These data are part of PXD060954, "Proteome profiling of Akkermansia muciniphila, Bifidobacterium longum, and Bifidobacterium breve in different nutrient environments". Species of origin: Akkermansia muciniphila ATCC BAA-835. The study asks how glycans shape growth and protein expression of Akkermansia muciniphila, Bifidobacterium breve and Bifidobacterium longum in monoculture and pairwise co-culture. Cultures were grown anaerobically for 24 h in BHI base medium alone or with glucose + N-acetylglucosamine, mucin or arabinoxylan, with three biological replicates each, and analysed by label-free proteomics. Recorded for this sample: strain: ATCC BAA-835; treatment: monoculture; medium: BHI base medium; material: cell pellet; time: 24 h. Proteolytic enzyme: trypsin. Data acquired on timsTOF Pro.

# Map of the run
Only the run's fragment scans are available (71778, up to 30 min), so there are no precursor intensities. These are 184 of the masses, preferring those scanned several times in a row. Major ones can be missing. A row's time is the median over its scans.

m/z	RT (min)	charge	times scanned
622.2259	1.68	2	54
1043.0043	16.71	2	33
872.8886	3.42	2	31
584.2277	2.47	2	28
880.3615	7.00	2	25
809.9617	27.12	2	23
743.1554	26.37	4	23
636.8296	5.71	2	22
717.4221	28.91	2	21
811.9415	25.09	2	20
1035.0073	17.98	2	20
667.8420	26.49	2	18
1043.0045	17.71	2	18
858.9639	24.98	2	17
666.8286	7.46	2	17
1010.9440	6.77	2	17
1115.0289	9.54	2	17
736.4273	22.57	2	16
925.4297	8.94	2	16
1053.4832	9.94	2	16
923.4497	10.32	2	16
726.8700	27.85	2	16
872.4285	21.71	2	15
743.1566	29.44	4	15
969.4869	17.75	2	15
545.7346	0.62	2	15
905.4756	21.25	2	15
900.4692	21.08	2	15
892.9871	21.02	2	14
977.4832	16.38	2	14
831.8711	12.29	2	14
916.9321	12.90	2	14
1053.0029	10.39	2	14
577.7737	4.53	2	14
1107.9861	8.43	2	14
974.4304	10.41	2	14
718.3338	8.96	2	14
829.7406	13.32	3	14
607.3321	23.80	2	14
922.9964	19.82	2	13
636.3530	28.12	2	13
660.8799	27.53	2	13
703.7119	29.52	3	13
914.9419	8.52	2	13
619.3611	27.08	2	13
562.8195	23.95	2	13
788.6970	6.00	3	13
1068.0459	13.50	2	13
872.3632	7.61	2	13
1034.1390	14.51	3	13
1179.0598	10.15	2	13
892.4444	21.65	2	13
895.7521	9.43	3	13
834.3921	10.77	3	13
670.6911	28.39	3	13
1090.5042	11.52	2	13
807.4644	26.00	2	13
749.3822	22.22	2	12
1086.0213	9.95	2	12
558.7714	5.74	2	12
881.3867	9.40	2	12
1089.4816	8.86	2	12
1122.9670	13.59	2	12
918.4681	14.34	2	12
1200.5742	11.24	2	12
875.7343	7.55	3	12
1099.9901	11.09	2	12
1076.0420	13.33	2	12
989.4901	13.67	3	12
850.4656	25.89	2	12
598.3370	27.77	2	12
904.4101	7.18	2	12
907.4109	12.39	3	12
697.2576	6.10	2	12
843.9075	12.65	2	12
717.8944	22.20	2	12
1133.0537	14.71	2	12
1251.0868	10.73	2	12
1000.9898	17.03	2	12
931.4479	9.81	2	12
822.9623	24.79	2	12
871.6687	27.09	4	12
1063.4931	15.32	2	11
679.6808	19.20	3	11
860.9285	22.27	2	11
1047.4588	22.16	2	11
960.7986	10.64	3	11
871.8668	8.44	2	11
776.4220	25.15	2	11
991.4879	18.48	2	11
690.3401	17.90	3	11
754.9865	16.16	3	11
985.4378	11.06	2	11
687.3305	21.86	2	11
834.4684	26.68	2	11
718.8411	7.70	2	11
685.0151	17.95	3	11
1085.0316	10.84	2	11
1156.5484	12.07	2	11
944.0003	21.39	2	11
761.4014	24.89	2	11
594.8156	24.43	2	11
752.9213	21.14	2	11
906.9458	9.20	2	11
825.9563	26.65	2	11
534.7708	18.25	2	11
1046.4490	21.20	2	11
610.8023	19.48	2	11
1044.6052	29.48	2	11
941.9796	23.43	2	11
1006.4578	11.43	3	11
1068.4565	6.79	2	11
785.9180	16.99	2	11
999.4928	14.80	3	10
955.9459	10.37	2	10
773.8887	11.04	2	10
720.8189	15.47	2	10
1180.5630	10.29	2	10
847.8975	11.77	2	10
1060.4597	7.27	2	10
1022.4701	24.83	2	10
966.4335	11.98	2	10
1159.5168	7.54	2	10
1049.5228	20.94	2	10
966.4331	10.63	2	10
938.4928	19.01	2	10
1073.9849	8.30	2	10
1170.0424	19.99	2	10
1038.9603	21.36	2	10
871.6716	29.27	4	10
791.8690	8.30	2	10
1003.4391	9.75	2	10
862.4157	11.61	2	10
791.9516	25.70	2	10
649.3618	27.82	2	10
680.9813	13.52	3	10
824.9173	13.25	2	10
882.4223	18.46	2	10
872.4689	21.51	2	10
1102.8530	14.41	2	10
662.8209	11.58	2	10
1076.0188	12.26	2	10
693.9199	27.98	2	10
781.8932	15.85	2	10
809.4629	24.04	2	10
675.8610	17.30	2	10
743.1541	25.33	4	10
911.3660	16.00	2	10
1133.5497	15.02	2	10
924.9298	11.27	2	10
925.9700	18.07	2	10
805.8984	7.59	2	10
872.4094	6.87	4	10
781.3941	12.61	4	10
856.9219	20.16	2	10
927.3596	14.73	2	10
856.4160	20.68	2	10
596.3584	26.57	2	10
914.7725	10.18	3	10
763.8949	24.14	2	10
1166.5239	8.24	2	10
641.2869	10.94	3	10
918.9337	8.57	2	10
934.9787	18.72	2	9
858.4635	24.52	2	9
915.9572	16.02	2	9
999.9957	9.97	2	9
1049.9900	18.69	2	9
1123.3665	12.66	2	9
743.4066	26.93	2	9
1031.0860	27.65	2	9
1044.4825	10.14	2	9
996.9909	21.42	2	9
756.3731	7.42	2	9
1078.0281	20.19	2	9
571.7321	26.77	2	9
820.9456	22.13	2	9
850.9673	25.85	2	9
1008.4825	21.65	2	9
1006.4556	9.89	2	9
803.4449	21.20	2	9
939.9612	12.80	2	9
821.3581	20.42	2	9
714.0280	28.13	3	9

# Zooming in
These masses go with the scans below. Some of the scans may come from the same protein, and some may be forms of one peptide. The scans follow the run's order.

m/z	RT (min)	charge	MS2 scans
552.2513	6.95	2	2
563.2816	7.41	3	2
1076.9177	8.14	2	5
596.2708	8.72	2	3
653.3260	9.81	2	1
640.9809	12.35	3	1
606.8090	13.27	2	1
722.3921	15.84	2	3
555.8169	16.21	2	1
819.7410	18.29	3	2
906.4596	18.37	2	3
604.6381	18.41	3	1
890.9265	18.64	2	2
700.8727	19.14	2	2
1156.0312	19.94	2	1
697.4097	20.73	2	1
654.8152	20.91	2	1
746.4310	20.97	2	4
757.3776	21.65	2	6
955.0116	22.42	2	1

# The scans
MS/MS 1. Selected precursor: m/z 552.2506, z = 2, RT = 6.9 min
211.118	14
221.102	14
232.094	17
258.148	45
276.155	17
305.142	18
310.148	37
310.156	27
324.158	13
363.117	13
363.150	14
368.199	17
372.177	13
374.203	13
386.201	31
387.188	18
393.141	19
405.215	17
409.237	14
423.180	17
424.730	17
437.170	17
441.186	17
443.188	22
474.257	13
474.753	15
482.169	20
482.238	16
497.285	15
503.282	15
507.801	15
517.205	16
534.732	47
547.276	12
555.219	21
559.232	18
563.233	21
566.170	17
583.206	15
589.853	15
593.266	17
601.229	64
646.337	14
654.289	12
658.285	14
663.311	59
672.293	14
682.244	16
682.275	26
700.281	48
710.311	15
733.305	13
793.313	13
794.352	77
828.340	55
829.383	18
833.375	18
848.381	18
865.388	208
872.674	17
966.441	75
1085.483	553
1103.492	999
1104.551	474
Peak assignments: 276.155 (y2 +EK) | 503.282 (y4 +VQ) | 663.311 (y5 +C(+57.02)) | 794.352 (y6 +M) | 865.388 (y7 +A) | 966.441 (y8 +T) | 310.148 (b3 +HTA) | 441.186 (b4 +M) | 221.102 (b4^2) | 601.229 (b5 +C(+57.02)) | 700.281 (b6 +V) | 828.340 (b7 +Q) | 258.148 (y2-H2O) | 386.201 (y3-H2O) | 387.188 (y3-NH3) | 848.381 (y7-NH3) | 423.180 (b4-H2O) | 583.206 (b5-H2O) | 682.275 (b6-H2O) | 211.118 (a2) | 672.293 (a6) | 1103.492 (p) | 363.117 (internal AMC(+57.02)) | 517.205 (internal C(+57.02)VQE)
Match: HTAMC(+57.02)VQEK - 99%
From: Beta-lactamase domain protein (Amuc_0648, B2UPK8)

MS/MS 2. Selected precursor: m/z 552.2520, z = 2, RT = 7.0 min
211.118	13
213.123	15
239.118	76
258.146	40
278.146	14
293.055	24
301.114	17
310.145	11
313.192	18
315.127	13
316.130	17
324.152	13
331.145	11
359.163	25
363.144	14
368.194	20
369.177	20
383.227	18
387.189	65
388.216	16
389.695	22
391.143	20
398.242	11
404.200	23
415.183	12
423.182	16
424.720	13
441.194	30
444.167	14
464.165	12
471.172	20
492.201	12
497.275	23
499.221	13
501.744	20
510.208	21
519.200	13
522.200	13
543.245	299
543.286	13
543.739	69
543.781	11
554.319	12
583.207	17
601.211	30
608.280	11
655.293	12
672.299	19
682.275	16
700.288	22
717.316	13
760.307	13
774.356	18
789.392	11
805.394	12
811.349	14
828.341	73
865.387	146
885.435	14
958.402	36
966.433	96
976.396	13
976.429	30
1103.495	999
The same precursor as scan 1 and at about the same time. Recurring here: scan 1's b3, b4, b6, b7, y7 and y8.
Peak assignments: 865.387 (y7) | 966.433 (y8 +T) | 239.118 (b2 +HT) | 310.145 (b3 +A) | 441.194 (b4 +M) | 601.211 (b5 +C(+57.02)) | 301.114 (b5^2) | 700.288 (b6 +V) | 828.341 (b7 +Q) | 258.146 (y2-H2O) | 387.189 (y3-NH3) | 423.182 (b4-H2O) | 583.207 (b5-H2O) | 682.275 (b6-H2O) | 211.118 (a2) | 543.245 (p-H2O^2) | 543.739 (p-NH3^2) | 1103.495 (p) | 391.143 (internal MC(+57.02)V) | 519.200 (internal MC(+57.02)VQ)
Match: HTAMC(+57.02)VQEK - 99%
From: Beta-lactamase domain protein (Amuc_0648, B2UPK8)

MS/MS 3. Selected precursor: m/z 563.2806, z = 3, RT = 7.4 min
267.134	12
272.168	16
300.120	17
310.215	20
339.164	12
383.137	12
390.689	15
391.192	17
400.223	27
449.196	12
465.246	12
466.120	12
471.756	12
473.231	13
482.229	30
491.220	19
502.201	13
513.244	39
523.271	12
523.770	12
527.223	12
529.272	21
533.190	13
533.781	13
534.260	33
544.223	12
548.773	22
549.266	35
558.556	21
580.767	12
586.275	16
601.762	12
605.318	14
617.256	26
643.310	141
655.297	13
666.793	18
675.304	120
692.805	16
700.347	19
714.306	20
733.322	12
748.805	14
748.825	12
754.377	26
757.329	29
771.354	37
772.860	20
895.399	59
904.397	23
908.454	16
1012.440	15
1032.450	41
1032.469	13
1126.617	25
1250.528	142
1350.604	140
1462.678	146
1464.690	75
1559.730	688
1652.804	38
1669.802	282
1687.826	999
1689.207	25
Peak assignments: 272.168 (y2 +PR) | 400.223 (y3 +Q) | 529.272 (y4 +E) | 643.310 (y5 +N) | 390.689 (y6^2 +H) | 895.399 (y7 +D) | 1032.469 (y8 +H) | 1250.528 (y10 +SM) | 675.304 (y11^2 +V) | 1462.678 (y12 +L) | 1559.730 (y13 +P) | 908.454 (b8) | 523.271 (b9^2 +H) | 617.256 (y10-NH3^2) | 666.793 (y11-NH3^2) | 771.354 (y13-H2O^2) | 1687.826 (p) | 523.770 (b9^2 13C)
Match: KPLVSMHDHNEQPR - 99%
From: Ribosomal RNA small subunit methyltransferase I (rsmI, B2UPG8)

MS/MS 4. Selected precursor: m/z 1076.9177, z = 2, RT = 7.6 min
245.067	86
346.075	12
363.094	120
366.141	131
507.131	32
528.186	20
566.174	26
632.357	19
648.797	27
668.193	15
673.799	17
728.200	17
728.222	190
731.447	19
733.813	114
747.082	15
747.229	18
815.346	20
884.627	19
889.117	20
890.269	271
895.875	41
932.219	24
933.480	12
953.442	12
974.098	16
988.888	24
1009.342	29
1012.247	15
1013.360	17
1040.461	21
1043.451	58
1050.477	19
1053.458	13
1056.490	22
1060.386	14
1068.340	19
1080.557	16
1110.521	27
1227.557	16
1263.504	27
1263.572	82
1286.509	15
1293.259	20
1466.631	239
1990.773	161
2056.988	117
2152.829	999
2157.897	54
Peak assignments: no ion series assigned
Match: not identified

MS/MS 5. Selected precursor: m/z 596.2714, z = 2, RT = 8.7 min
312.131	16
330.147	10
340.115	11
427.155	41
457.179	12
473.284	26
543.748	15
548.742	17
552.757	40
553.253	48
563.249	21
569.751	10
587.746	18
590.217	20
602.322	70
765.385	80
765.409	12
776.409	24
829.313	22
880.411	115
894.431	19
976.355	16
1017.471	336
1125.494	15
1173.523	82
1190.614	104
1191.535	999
Peak assignments: 473.284 (y4) | 602.322 (y5 +E) | 765.385 (y6 +Y) | 880.411 (y7 +D) | 1017.471 (y8 +H) | 552.757 (y9^2 +S) | 312.131 (b3 +SSH) | 427.155 (b4 +D) | 590.217 (b5 +Y) | 543.748 (y9-H2O^2) | 1191.535 (p)
Match: SSHDYENLAR - 99%
From: Abhydrolase family protein (Amuc_1391, B2UKU2)

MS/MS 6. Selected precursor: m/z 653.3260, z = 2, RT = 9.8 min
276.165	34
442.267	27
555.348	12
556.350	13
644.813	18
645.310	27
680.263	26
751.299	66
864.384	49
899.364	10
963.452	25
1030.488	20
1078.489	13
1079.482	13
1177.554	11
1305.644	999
Peak assignments: 276.165 (y2 +TR) | 680.263 (y5 +C(+57.02)ED) | 751.299 (y6 +A) | 864.384 (y7 +I) | 963.452 (y8 +V) | 1078.489 (y9 +D) | 1177.554 (y10 +V) | 442.267 (b4) | 555.348 (b5 +I) | 1030.488 (b9) | 644.813 (p-NH3^2) | 1305.644 (p) | 645.310 (p-NH3^2 13C)
Match: KVDVIAC(+57.02)EDTR - 99%
From: Ribosomal RNA small subunit methyltransferase I (rsmI, B2UPG8)

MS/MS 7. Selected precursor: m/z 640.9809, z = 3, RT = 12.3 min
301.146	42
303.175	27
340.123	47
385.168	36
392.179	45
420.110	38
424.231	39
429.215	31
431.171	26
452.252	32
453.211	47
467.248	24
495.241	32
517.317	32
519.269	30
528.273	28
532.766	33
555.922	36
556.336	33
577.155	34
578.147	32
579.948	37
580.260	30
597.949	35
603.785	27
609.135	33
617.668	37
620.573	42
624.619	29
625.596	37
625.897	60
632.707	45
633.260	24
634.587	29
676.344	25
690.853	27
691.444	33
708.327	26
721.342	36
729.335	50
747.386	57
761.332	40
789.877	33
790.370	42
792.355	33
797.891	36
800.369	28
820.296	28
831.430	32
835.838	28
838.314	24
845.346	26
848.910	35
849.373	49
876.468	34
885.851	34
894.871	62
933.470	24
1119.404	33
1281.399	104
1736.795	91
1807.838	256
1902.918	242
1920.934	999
Peak assignments: 676.344 (y5) | 747.386 (y6 +A) | 721.342 (y13^2) | 789.877 (y14^2 +H) | 1736.795 (y16 +SA) | 1807.838 (y17 +A) | 495.241 (b10^2) | 429.215 (y7-H2O^2) | 519.269 (b6-H2O) | 1920.934 (p)
Match: IASAHGHLSN(+0.98)GQAC(+57.02)DLLR - 65%
From: Beta-lactamase domain protein (Amuc_0648, B2UPK8), if the peptide is right

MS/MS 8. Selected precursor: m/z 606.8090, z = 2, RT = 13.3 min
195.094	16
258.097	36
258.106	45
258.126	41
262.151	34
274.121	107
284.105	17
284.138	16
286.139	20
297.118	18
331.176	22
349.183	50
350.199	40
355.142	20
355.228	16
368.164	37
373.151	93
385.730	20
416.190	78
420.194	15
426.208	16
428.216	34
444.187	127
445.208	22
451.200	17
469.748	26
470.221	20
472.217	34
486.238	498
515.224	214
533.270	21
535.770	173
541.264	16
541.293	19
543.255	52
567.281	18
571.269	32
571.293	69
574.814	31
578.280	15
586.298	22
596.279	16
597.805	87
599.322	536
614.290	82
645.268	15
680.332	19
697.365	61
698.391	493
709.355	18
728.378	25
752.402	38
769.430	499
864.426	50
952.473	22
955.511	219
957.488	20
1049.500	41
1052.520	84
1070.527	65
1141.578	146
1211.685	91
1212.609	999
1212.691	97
Peak assignments: 262.151 (y2 +SR) | 349.183 (y3 +S) | 486.238 (y4 +H) | 599.322 (y5 +L) | 698.391 (y6 +V) | 769.430 (y7 +A) | 955.511 (y8 +W) | 1070.527 (y9 +D) | 535.770 (y9^2) | 1141.578 (y10 +A) | 571.293 (y10^2) | 258.106 (b3 +AAD) | 444.187 (b4 +W) | 515.224 (b5 +A) | 614.290 (b6 +V) | 864.426 (b8 +LH) | 331.176 (y3-H2O) | 752.402 (y7-NH3) | 469.748 (y8-NH3^2) | 1052.520 (y9-H2O) | 596.279 (b6-H2O) | 709.355 (b7-H2O) | 416.190 (a4) | 586.298 (a6) | 597.805 (p-H2O^2) | 1212.609 (p) | 373.151 (internal ADW) | 472.217 (internal DWAV)
Match: AADWAVLHSSR - 99%
From: Abhydrolase family protein (Amuc_1391, B2UKU2)

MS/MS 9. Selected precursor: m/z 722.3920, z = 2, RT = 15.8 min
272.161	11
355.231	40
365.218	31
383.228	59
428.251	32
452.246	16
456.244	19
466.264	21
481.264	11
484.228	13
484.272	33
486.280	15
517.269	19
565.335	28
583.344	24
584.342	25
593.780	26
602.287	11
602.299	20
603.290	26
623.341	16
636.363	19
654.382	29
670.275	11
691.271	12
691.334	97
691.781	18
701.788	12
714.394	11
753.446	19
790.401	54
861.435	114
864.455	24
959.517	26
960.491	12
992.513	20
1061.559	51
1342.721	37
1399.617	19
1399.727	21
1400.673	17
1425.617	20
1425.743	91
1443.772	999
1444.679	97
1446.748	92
Peak assignments: no ion series assigned
Match: none found

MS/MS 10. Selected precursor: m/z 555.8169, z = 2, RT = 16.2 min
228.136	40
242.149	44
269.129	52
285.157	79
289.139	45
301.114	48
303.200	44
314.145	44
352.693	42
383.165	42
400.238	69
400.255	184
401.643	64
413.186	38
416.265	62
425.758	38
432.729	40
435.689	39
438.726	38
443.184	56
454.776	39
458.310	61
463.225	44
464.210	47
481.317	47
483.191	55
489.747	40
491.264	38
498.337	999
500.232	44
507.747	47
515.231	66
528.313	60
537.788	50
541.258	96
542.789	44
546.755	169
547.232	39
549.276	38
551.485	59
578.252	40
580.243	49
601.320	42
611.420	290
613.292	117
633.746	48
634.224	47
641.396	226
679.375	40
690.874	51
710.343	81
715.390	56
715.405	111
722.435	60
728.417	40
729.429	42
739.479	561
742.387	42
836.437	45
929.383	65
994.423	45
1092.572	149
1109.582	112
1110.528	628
Peak assignments: 498.337 (y4) | 611.420 (y5 +L) | 739.479 (y6 +Q) | 613.292 (b6) | 710.343 (b7 +P) | 425.758 (y7-NH3^2) | 301.114 (internal DGQ) | 314.145 (internal GQQ)
Match: ADGQQLPLIR - 90%
From: Replication restart protein PriA (priA, B2ULA1)

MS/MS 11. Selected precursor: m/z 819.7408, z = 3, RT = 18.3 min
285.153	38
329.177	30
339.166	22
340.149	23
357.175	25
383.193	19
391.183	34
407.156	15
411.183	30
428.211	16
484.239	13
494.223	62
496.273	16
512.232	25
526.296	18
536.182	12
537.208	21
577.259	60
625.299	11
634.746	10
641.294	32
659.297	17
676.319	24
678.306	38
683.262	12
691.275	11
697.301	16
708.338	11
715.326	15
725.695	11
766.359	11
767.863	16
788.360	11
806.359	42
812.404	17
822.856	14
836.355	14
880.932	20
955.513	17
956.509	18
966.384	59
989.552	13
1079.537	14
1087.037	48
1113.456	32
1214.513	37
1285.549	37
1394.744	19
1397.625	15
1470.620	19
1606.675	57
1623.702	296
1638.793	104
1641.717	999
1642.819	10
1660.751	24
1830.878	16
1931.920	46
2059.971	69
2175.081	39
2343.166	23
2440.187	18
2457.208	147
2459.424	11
Peak assignments: 625.299 (y5) | 788.360 (y6 +Y) | 766.359 (y13^2) | 1660.751 (y14 +E) | 1830.878 (y16 +AV) | 1931.920 (y17 +T) | 2059.971 (y18 +Q) | 1087.037 (y19^2 +L) | 2343.166 (y21 +AV) | 285.153 (b3 +NAV) | 526.296 (b5 +LQ) | 2457.208 (p)
Match: NAVLQTAVEASHTSIFYESPHR - 90%
From: Ribosomal RNA small subunit methyltransferase I (rsmI, B2UPG8)

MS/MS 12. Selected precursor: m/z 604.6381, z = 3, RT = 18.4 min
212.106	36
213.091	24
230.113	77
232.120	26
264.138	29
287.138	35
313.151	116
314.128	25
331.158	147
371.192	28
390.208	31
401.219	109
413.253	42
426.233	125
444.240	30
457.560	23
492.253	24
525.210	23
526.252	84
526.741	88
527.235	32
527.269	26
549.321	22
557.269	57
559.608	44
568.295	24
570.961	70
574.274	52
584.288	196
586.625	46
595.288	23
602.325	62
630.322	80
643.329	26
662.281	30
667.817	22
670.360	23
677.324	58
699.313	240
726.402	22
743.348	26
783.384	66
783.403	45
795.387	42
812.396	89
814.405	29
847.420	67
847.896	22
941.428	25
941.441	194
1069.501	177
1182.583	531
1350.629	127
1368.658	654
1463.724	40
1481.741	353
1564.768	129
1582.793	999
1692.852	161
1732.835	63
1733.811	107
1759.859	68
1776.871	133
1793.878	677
Peak assignments: 390.208 (y3 +QSR) | 527.269 (y4 +H) | 264.138 (y4^2) | 584.288 (y5 +G) | 699.313 (y6 +D) | 812.396 (y7 +L) | 941.441 (y8 +E) | 1069.501 (y9 +Q) | 1182.583 (y10 +L) | 1368.658 (y11 +W) | 1481.741 (y12 +L) | 1582.793 (y13 +T) | 230.113 (b2 +TQ) | 331.158 (b3 +T) | 444.240 (b4 +L) | 630.322 (b5 +W) | 526.252 (y9-H2O^2) | 526.741 (y9-NH3^2) | 1463.724 (y12-H2O) | 1564.768 (y13-H2O) | 783.384 (y13-NH3^2) | 1692.852 (y14-H2O) | 847.420 (y14-NH3^2) | 212.106 (b2-H2O) | 313.151 (b3-H2O) | 426.233 (b4-H2O) | 602.325 (a5) | 371.192 (internal LQE) | 401.219 (internal TLW) | 413.253 (internal LWL) | 557.269 (internal WLQE)
Match: TQTLWLQELDGHQSR - 99%
From: Uncharacterized protein (Amuc_1034, B2UQX5)

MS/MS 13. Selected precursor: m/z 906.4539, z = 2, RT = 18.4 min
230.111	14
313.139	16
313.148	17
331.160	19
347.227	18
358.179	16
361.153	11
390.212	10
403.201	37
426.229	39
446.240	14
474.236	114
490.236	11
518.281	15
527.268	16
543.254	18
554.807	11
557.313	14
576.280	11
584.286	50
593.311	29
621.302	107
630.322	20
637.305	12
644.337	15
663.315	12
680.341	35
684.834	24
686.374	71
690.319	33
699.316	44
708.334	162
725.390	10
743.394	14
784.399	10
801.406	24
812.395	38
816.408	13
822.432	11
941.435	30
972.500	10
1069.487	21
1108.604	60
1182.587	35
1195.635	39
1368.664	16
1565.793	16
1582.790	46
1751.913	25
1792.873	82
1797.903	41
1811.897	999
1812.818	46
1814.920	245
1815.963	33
The same neutral mass as scan 12, at another charge and at about the same time. The peaks in common include that scan's y5, y6, y7, y8, y9, y10, y11 and y13.
Peak assignments: 390.212 (y3 +QSR) | 527.268 (y4 +H) | 584.286 (y5 +G) | 699.316 (y6 +D) | 812.395 (y7 +L) | 941.435 (y8 +E) | 1069.487 (y9 +Q) | 1182.587 (y10 +L) | 1368.664 (y11 +W) | 684.834 (y11^2) | 1582.790 (y13 +TL) | 230.111 (b2 +TQ) | 331.160 (b3 +T) | 630.322 (b5 +LW) | 743.394 (b6 +L) | 1565.793 (y13-NH3) | 313.148 (b3-H2O) | 426.229 (b4-H2O) | 725.390 (b6-H2O) | 1811.897 (p)
Match: TQTLWLQELDGHQSR - 99%
From: Uncharacterized protein (Amuc_1034, B2UQX5)

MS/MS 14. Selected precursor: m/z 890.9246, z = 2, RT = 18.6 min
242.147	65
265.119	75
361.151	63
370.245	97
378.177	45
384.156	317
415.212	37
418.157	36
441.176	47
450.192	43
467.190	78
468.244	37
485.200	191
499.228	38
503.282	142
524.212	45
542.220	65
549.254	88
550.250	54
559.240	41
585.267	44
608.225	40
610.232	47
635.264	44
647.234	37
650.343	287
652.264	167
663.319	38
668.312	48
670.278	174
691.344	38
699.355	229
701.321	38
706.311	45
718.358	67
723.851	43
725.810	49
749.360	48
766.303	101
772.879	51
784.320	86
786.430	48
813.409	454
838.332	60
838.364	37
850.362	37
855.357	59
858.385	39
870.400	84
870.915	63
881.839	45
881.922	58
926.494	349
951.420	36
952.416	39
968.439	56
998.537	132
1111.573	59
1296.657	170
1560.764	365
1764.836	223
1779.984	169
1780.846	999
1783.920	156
Peak assignments: 503.282 (y4) | 650.343 (y5 +F) | 813.409 (y6 +Y) | 926.494 (y7 +L) | 1111.573 (y9 +NA) | 1296.657 (y11 +GQ) | 699.355 (y12^2 +T) | 1560.764 (y13 +Y) | 384.156 (b3 +GYY) | 485.200 (b4 +T) | 542.220 (b5 +G) | 670.278 (b6 +Q) | 784.320 (b7 +N) | 855.357 (b8 +A) | 968.439 (b9 +L) | 370.245 (y3-H2O) | 467.190 (b4-H2O) | 524.212 (b5-H2O) | 652.264 (b6-H2O) | 766.303 (b7-H2O) | 838.332 (b8-NH3) | 951.420 (b9-NH3) | 881.922 (p-H2O^2) | 1780.846 (p) | 242.147 (internal QI) | 450.192 (internal YTGQ) | 952.416 (b9-NH3 13C)
Match: GYYTGQNALYFDQIK - 99%
From: Uncharacterized protein (Amuc_1034, B2UQX5)

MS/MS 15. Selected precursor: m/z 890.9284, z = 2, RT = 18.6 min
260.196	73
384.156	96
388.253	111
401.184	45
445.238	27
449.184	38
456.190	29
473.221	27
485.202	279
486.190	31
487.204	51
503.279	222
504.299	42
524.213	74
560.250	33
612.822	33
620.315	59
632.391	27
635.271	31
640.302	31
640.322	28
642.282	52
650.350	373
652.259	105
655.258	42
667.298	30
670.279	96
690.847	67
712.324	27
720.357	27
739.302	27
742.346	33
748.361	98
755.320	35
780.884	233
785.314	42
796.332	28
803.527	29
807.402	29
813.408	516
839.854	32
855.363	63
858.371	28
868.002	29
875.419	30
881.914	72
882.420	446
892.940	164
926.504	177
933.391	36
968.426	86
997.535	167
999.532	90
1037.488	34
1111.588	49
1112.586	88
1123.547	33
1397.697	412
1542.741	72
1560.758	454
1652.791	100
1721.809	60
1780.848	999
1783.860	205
Same precursor as scan 14 and at about the same time. The peaks in common include that scan's b6, b8, y4, y5, y6, y7, y9 and y13.
Peak assignments: 260.196 (y2 +IK) | 388.253 (y3 +Q) | 503.279 (y4 +D) | 650.350 (y5 +F) | 813.408 (y6 +Y) | 926.504 (y7 +L) | 997.535 (y8 +A) | 1111.588 (y9 +N) | 620.315 (y10^2 +Q) | 1397.697 (y12 +TG) | 1560.758 (y13 +Y) | 780.884 (y13^2) | 384.156 (b3 +GYY) | 485.202 (b4 +T) | 670.279 (b6 +GQ) | 855.363 (b8 +NA) | 640.322 (y11-NH3^2) | 690.847 (y12-NH3^2) | 1542.741 (y13-H2O) | 524.213 (b5-H2O) | 642.282 (a6) | 881.914 (p-H2O^2) | 882.420 (p-NH3^2) | 1780.848 (p)
Match: GYYTGQNALYFDQIK - 99%
From: Uncharacterized protein (Amuc_1034, B2UQX5)

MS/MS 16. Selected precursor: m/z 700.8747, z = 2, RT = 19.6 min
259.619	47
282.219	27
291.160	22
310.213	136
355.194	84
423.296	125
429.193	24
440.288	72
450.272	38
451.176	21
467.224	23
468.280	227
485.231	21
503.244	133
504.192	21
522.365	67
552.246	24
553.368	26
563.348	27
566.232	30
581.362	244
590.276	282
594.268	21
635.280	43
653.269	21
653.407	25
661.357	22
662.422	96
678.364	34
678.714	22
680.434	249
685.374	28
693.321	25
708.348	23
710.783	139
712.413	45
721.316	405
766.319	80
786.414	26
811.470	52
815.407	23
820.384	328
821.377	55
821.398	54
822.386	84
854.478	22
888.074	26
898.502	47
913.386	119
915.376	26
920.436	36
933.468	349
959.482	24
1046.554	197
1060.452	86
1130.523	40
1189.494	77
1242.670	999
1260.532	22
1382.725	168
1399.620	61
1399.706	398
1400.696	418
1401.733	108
Peak assignments: 503.244 (y5) | 590.276 (y6 +S) | 721.316 (y7 +M) | 820.384 (y8 +V) | 933.468 (y9 +L) | 1046.554 (y10 +L) | 1242.670 (y12 +PV) | 355.194 (b4) | 468.280 (b5 +L) | 581.362 (b6 +L) | 680.434 (b7 +V) | 811.470 (b8 +M) | 898.502 (b9 +S) | 485.231 (y5-H2O) | 450.272 (b5-H2O) | 563.348 (b6-H2O) | 662.422 (b7-H2O) | 440.288 (a5) | 553.368 (a6) | 310.213 (internal PVL) | 423.296 (internal PVLL) | 522.365 (internal PVLLV) | 653.407 (internal PVLLVM)
Match: GTPVLLVMSPDGSK - 99%
From: Uncharacterized protein (Amuc_1034, B2UQX5)

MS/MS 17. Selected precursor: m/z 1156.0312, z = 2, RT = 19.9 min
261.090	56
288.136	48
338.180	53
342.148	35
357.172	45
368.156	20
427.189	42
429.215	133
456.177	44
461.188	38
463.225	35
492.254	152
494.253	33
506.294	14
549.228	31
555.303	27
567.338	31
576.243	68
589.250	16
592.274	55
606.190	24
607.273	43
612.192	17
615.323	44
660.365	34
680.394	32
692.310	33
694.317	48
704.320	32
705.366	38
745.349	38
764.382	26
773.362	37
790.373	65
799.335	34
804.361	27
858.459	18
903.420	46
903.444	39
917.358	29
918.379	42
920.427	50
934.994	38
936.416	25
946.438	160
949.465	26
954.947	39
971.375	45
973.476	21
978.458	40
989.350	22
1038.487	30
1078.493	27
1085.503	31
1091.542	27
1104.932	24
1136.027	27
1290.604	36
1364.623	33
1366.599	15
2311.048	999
Peak assignments: 338.180 (y2 +YR) | 492.254 (y4 +PG) | 607.273 (y5 +D) | 694.317 (y6 +S) | 1078.493 (y10) | 790.373 (b9) | 903.444 (b10 +I) | 1364.623 (b15) | 954.947 (y19-NH3^2) | 368.156 (b5-H2O) | 2311.048 (p)
Match: AAGGESFAVISDAGMPGVSDPGYR - 90%
From: Ribosomal RNA small subunit methyltransferase I (rsmI, B2UPG8)

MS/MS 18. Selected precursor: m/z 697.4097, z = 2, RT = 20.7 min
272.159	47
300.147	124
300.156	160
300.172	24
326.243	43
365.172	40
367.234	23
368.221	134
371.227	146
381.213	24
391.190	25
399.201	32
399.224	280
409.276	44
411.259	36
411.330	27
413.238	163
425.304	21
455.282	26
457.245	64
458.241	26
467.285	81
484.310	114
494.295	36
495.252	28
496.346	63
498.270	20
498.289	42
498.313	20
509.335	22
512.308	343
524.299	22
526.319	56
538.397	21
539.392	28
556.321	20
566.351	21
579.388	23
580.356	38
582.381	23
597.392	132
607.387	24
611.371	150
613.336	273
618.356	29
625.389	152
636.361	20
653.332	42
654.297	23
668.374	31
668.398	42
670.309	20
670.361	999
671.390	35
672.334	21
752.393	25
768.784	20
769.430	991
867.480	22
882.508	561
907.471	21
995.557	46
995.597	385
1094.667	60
Peak assignments: 457.245 (y4) | 556.321 (y5 +V) | 613.336 (y6 +G) | 670.361 (y7 +G) | 769.430 (y8 +V) | 882.508 (y9 +L) | 995.597 (y10 +L) | 498.313 (y10^2) | 1094.667 (y11 +V) | 300.156 (b3 +GEI) | 399.224 (b4 +V) | 512.308 (b5 +L) | 625.389 (b6 +L) | 653.332 (y7-NH3) | 752.393 (y8-NH3) | 381.213 (b4-H2O) | 494.295 (b5-H2O) | 607.387 (b6-H2O) | 272.159 (a3) | 371.227 (a4) | 484.310 (a5) | 597.392 (a6) | 326.243 (internal IVL)
Match: GEIVLLVGGVNAPR - 99%
From: Ribosomal RNA small subunit methyltransferase I (rsmI, B2UPG8)

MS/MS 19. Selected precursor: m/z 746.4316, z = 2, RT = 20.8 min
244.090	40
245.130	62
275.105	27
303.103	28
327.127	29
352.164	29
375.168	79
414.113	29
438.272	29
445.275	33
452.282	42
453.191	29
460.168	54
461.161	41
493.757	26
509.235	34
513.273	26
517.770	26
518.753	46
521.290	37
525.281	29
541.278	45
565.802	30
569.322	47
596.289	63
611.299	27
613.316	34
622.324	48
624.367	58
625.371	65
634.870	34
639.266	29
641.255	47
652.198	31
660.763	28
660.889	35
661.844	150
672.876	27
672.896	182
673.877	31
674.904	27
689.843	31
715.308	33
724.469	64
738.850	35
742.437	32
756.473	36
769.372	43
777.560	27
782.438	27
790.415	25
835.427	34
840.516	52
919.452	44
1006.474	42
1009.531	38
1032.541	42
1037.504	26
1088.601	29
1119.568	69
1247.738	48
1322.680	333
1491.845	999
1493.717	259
Peak assignments: 1247.738 (y12) | 624.367 (y12^2) | 672.896 (y13^2 +P) | 245.130 (b2 +FP) | 541.278 (b5 +PQA) | 639.266 (b6-NH3) | 919.452 (b9-H2O)
Match: FPPQADIPAPVLVK - 60%
From: Abhydrolase family protein (Amuc_1391, B2UKU2), if the peptide is right

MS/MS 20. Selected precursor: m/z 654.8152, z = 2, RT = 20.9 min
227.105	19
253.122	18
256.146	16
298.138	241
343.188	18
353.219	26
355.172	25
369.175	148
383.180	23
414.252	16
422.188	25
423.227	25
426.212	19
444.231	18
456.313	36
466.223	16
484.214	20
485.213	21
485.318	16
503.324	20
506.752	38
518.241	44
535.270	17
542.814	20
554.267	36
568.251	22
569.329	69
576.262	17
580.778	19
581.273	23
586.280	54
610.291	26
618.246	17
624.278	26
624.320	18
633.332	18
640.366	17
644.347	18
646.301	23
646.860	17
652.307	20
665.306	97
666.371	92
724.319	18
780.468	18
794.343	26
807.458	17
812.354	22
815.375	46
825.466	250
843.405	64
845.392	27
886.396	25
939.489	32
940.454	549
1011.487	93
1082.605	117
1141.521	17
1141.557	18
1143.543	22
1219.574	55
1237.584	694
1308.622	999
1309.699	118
Peak assignments: 423.227 (y3 +FEK) | 586.280 (y4 +Y) | 843.405 (y6 +WA) | 940.454 (y7 +P) | 1011.487 (y8 +A) | 1237.584 (y10 +PE) | 298.138 (b3 +APE) | 369.175 (b4 +A) | 466.223 (b5 +P) | 652.307 (b6 +W) | 886.396 (b8 +AY) | 1219.574 (y10-H2O) | 610.291 (y10-H2O^2) | 646.301 (p-NH3^2) | 1308.622 (p) | 355.172 (internal APW) | 426.212 (internal APWA) | 484.214 (internal EAPW) | 518.241 (internal PWAY) | 568.251 (internal WAYF) | 581.273 (internal PEAPW) | 665.306 (internal PWAYF) | 794.343 (internal PWAYFE)
Match: APEAPWAYFEK - 99%
From: Beta-lactamase domain protein (Amuc_0648, B2UPK8)

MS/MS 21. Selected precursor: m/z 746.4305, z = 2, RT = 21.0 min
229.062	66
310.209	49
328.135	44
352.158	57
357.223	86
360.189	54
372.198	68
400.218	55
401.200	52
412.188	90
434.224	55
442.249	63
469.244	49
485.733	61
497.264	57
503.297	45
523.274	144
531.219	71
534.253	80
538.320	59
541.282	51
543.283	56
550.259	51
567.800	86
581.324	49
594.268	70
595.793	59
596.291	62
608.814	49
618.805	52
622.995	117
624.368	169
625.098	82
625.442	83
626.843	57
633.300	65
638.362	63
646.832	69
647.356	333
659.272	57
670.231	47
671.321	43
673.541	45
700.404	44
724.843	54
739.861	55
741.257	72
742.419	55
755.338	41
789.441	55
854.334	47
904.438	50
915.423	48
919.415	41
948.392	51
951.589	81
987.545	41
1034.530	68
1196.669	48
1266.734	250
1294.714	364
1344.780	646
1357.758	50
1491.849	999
Peak assignments: 951.589 (y9) | 624.368 (y12^2 +PQA) | 1344.780 (y13 +P) | 541.282 (b5) | 1034.530 (b10) | 503.297 (y10-NH3^2) | 523.274 (b5-H2O) | 1491.849 (p)
Match: FPPQADIPAPVLVK - 90%
From: Abhydrolase family protein (Amuc_1391, B2UKU2)

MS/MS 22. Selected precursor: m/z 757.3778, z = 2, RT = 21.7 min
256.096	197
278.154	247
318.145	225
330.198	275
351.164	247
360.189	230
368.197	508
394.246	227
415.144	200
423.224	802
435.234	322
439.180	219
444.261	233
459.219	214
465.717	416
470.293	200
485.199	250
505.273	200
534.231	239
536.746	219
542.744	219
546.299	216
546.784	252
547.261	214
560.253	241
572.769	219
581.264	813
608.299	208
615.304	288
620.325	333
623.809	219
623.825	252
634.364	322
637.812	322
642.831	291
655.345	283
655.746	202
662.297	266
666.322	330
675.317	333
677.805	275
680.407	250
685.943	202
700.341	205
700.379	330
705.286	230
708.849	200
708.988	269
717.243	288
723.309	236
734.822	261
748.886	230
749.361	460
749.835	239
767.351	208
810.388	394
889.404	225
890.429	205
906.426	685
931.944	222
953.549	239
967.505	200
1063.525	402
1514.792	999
Peak assignments: no ion series assigned
Match: not identified

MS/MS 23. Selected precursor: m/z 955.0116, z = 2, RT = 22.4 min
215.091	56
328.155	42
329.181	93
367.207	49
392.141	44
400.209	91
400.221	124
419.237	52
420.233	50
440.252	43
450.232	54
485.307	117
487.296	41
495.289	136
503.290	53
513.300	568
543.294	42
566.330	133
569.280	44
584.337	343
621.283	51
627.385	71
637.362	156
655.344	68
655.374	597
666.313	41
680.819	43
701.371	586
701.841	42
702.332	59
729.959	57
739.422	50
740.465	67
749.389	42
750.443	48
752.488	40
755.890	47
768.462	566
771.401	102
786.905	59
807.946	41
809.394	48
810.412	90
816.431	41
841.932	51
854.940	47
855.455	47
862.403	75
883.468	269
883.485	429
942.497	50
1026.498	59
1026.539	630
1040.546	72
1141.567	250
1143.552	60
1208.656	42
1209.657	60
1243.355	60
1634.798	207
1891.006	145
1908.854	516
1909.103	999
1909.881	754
Peak assignments: 701.371 (y6) | 1026.539 (y9 +PDI) | 1141.567 (y10 +D) | 854.940 (y16^2) | 329.181 (b3 +TVQ) | 400.221 (b4 +A) | 513.300 (b5 +L) | 584.337 (b6 +A) | 655.374 (b7 +A) | 768.462 (b8 +L) | 883.485 (b9 +D) | 1208.656 (b12 +PDI) | 495.289 (b5-H2O) | 566.330 (b6-H2O) | 637.362 (b7-H2O) | 750.443 (b8-H2O) | 485.307 (a5) | 627.385 (a7) | 740.465 (a8) | 1209.657 (b12 13C)
Match: TVQALAALDPDIPVC(+57.02)VAR - 99%
From: Ribosomal RNA small subunit methyltransferase I (rsmI, B2UPG8)

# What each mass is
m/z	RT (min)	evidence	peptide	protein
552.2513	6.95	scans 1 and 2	HTAMC(+57.02)VQEK	Beta-lactamase domain protein (B2UPK8)
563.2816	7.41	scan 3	KPLVSMHDHNEQPR	rsmI
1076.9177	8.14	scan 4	unknown	-
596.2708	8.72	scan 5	SSHDYENLAR	Abhydrolase family protein (B2UKU2)
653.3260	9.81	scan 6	KVDVIAC(+57.02)EDTR	rsmI
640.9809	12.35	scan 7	IASAHGHLSN(+0.98)GQAC(+57.02)DLLR (uncertain)	Beta-lactamase domain protein (B2UPK8), if the peptide is right
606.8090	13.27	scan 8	AADWAVLHSSR	Abhydrolase family protein (B2UKU2)
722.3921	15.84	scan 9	unknown	-
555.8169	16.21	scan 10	ADGQQLPLIR	priA
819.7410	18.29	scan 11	NAVLQTAVEASHTSIFYESPHR	rsmI
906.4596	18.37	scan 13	TQTLWLQELDGHQSR	Uncharacterized protein (B2UQX5)
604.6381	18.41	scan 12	TQTLWLQELDGHQSR	Uncharacterized protein (B2UQX5)
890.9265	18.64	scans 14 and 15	GYYTGQNALYFDQIK	Uncharacterized protein (B2UQX5)
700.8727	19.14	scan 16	GTPVLLVMSPDGSK	Uncharacterized protein (B2UQX5)
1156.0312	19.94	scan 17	AAGGESFAVISDAGMPGVSDPGYR	rsmI
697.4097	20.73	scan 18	GEIVLLVGGVNAPR	rsmI
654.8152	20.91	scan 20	APEAPWAYFEK	Beta-lactamase domain protein (B2UPK8)
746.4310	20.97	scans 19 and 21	FPPQADIPAPVLVK	Abhydrolase family protein (B2UKU2)
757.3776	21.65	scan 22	unknown	-
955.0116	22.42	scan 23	TVQALAALDPDIPVC(+57.02)VAR	rsmI

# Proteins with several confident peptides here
- Scans 1, 2 and 20: 2 peptides of Beta-lactamase domain protein (Amuc_0648, B2UPK8). These scans cover residues 82-101 of its 259 residues. Scan 7 may belong here too.
- Scans 3, 6, 11, 17, 18 and 23: 6 peptides of Ribosomal RNA small subunit methyltransferase I (rsmI, B2UPG8). These scans cover residues 31-41, 54-67, 75-98, 147-168, 172-189 and 217-230 of its 233 residues.
- Scans 5, 8 and 21: 3 peptides of Abhydrolase family protein (Amuc_1391, B2UKU2). These scans cover residues 32-42, 93-106 and 213-222 of its 427 residues. Scan 19 may belong here too.
- Scans 12, 13, 14, 15 and 16: 3 peptides of Uncharacterized protein (Amuc_1034, B2UQX5). These scans cover residues 201-214, 220-234 and 278-292 of its 327 residues.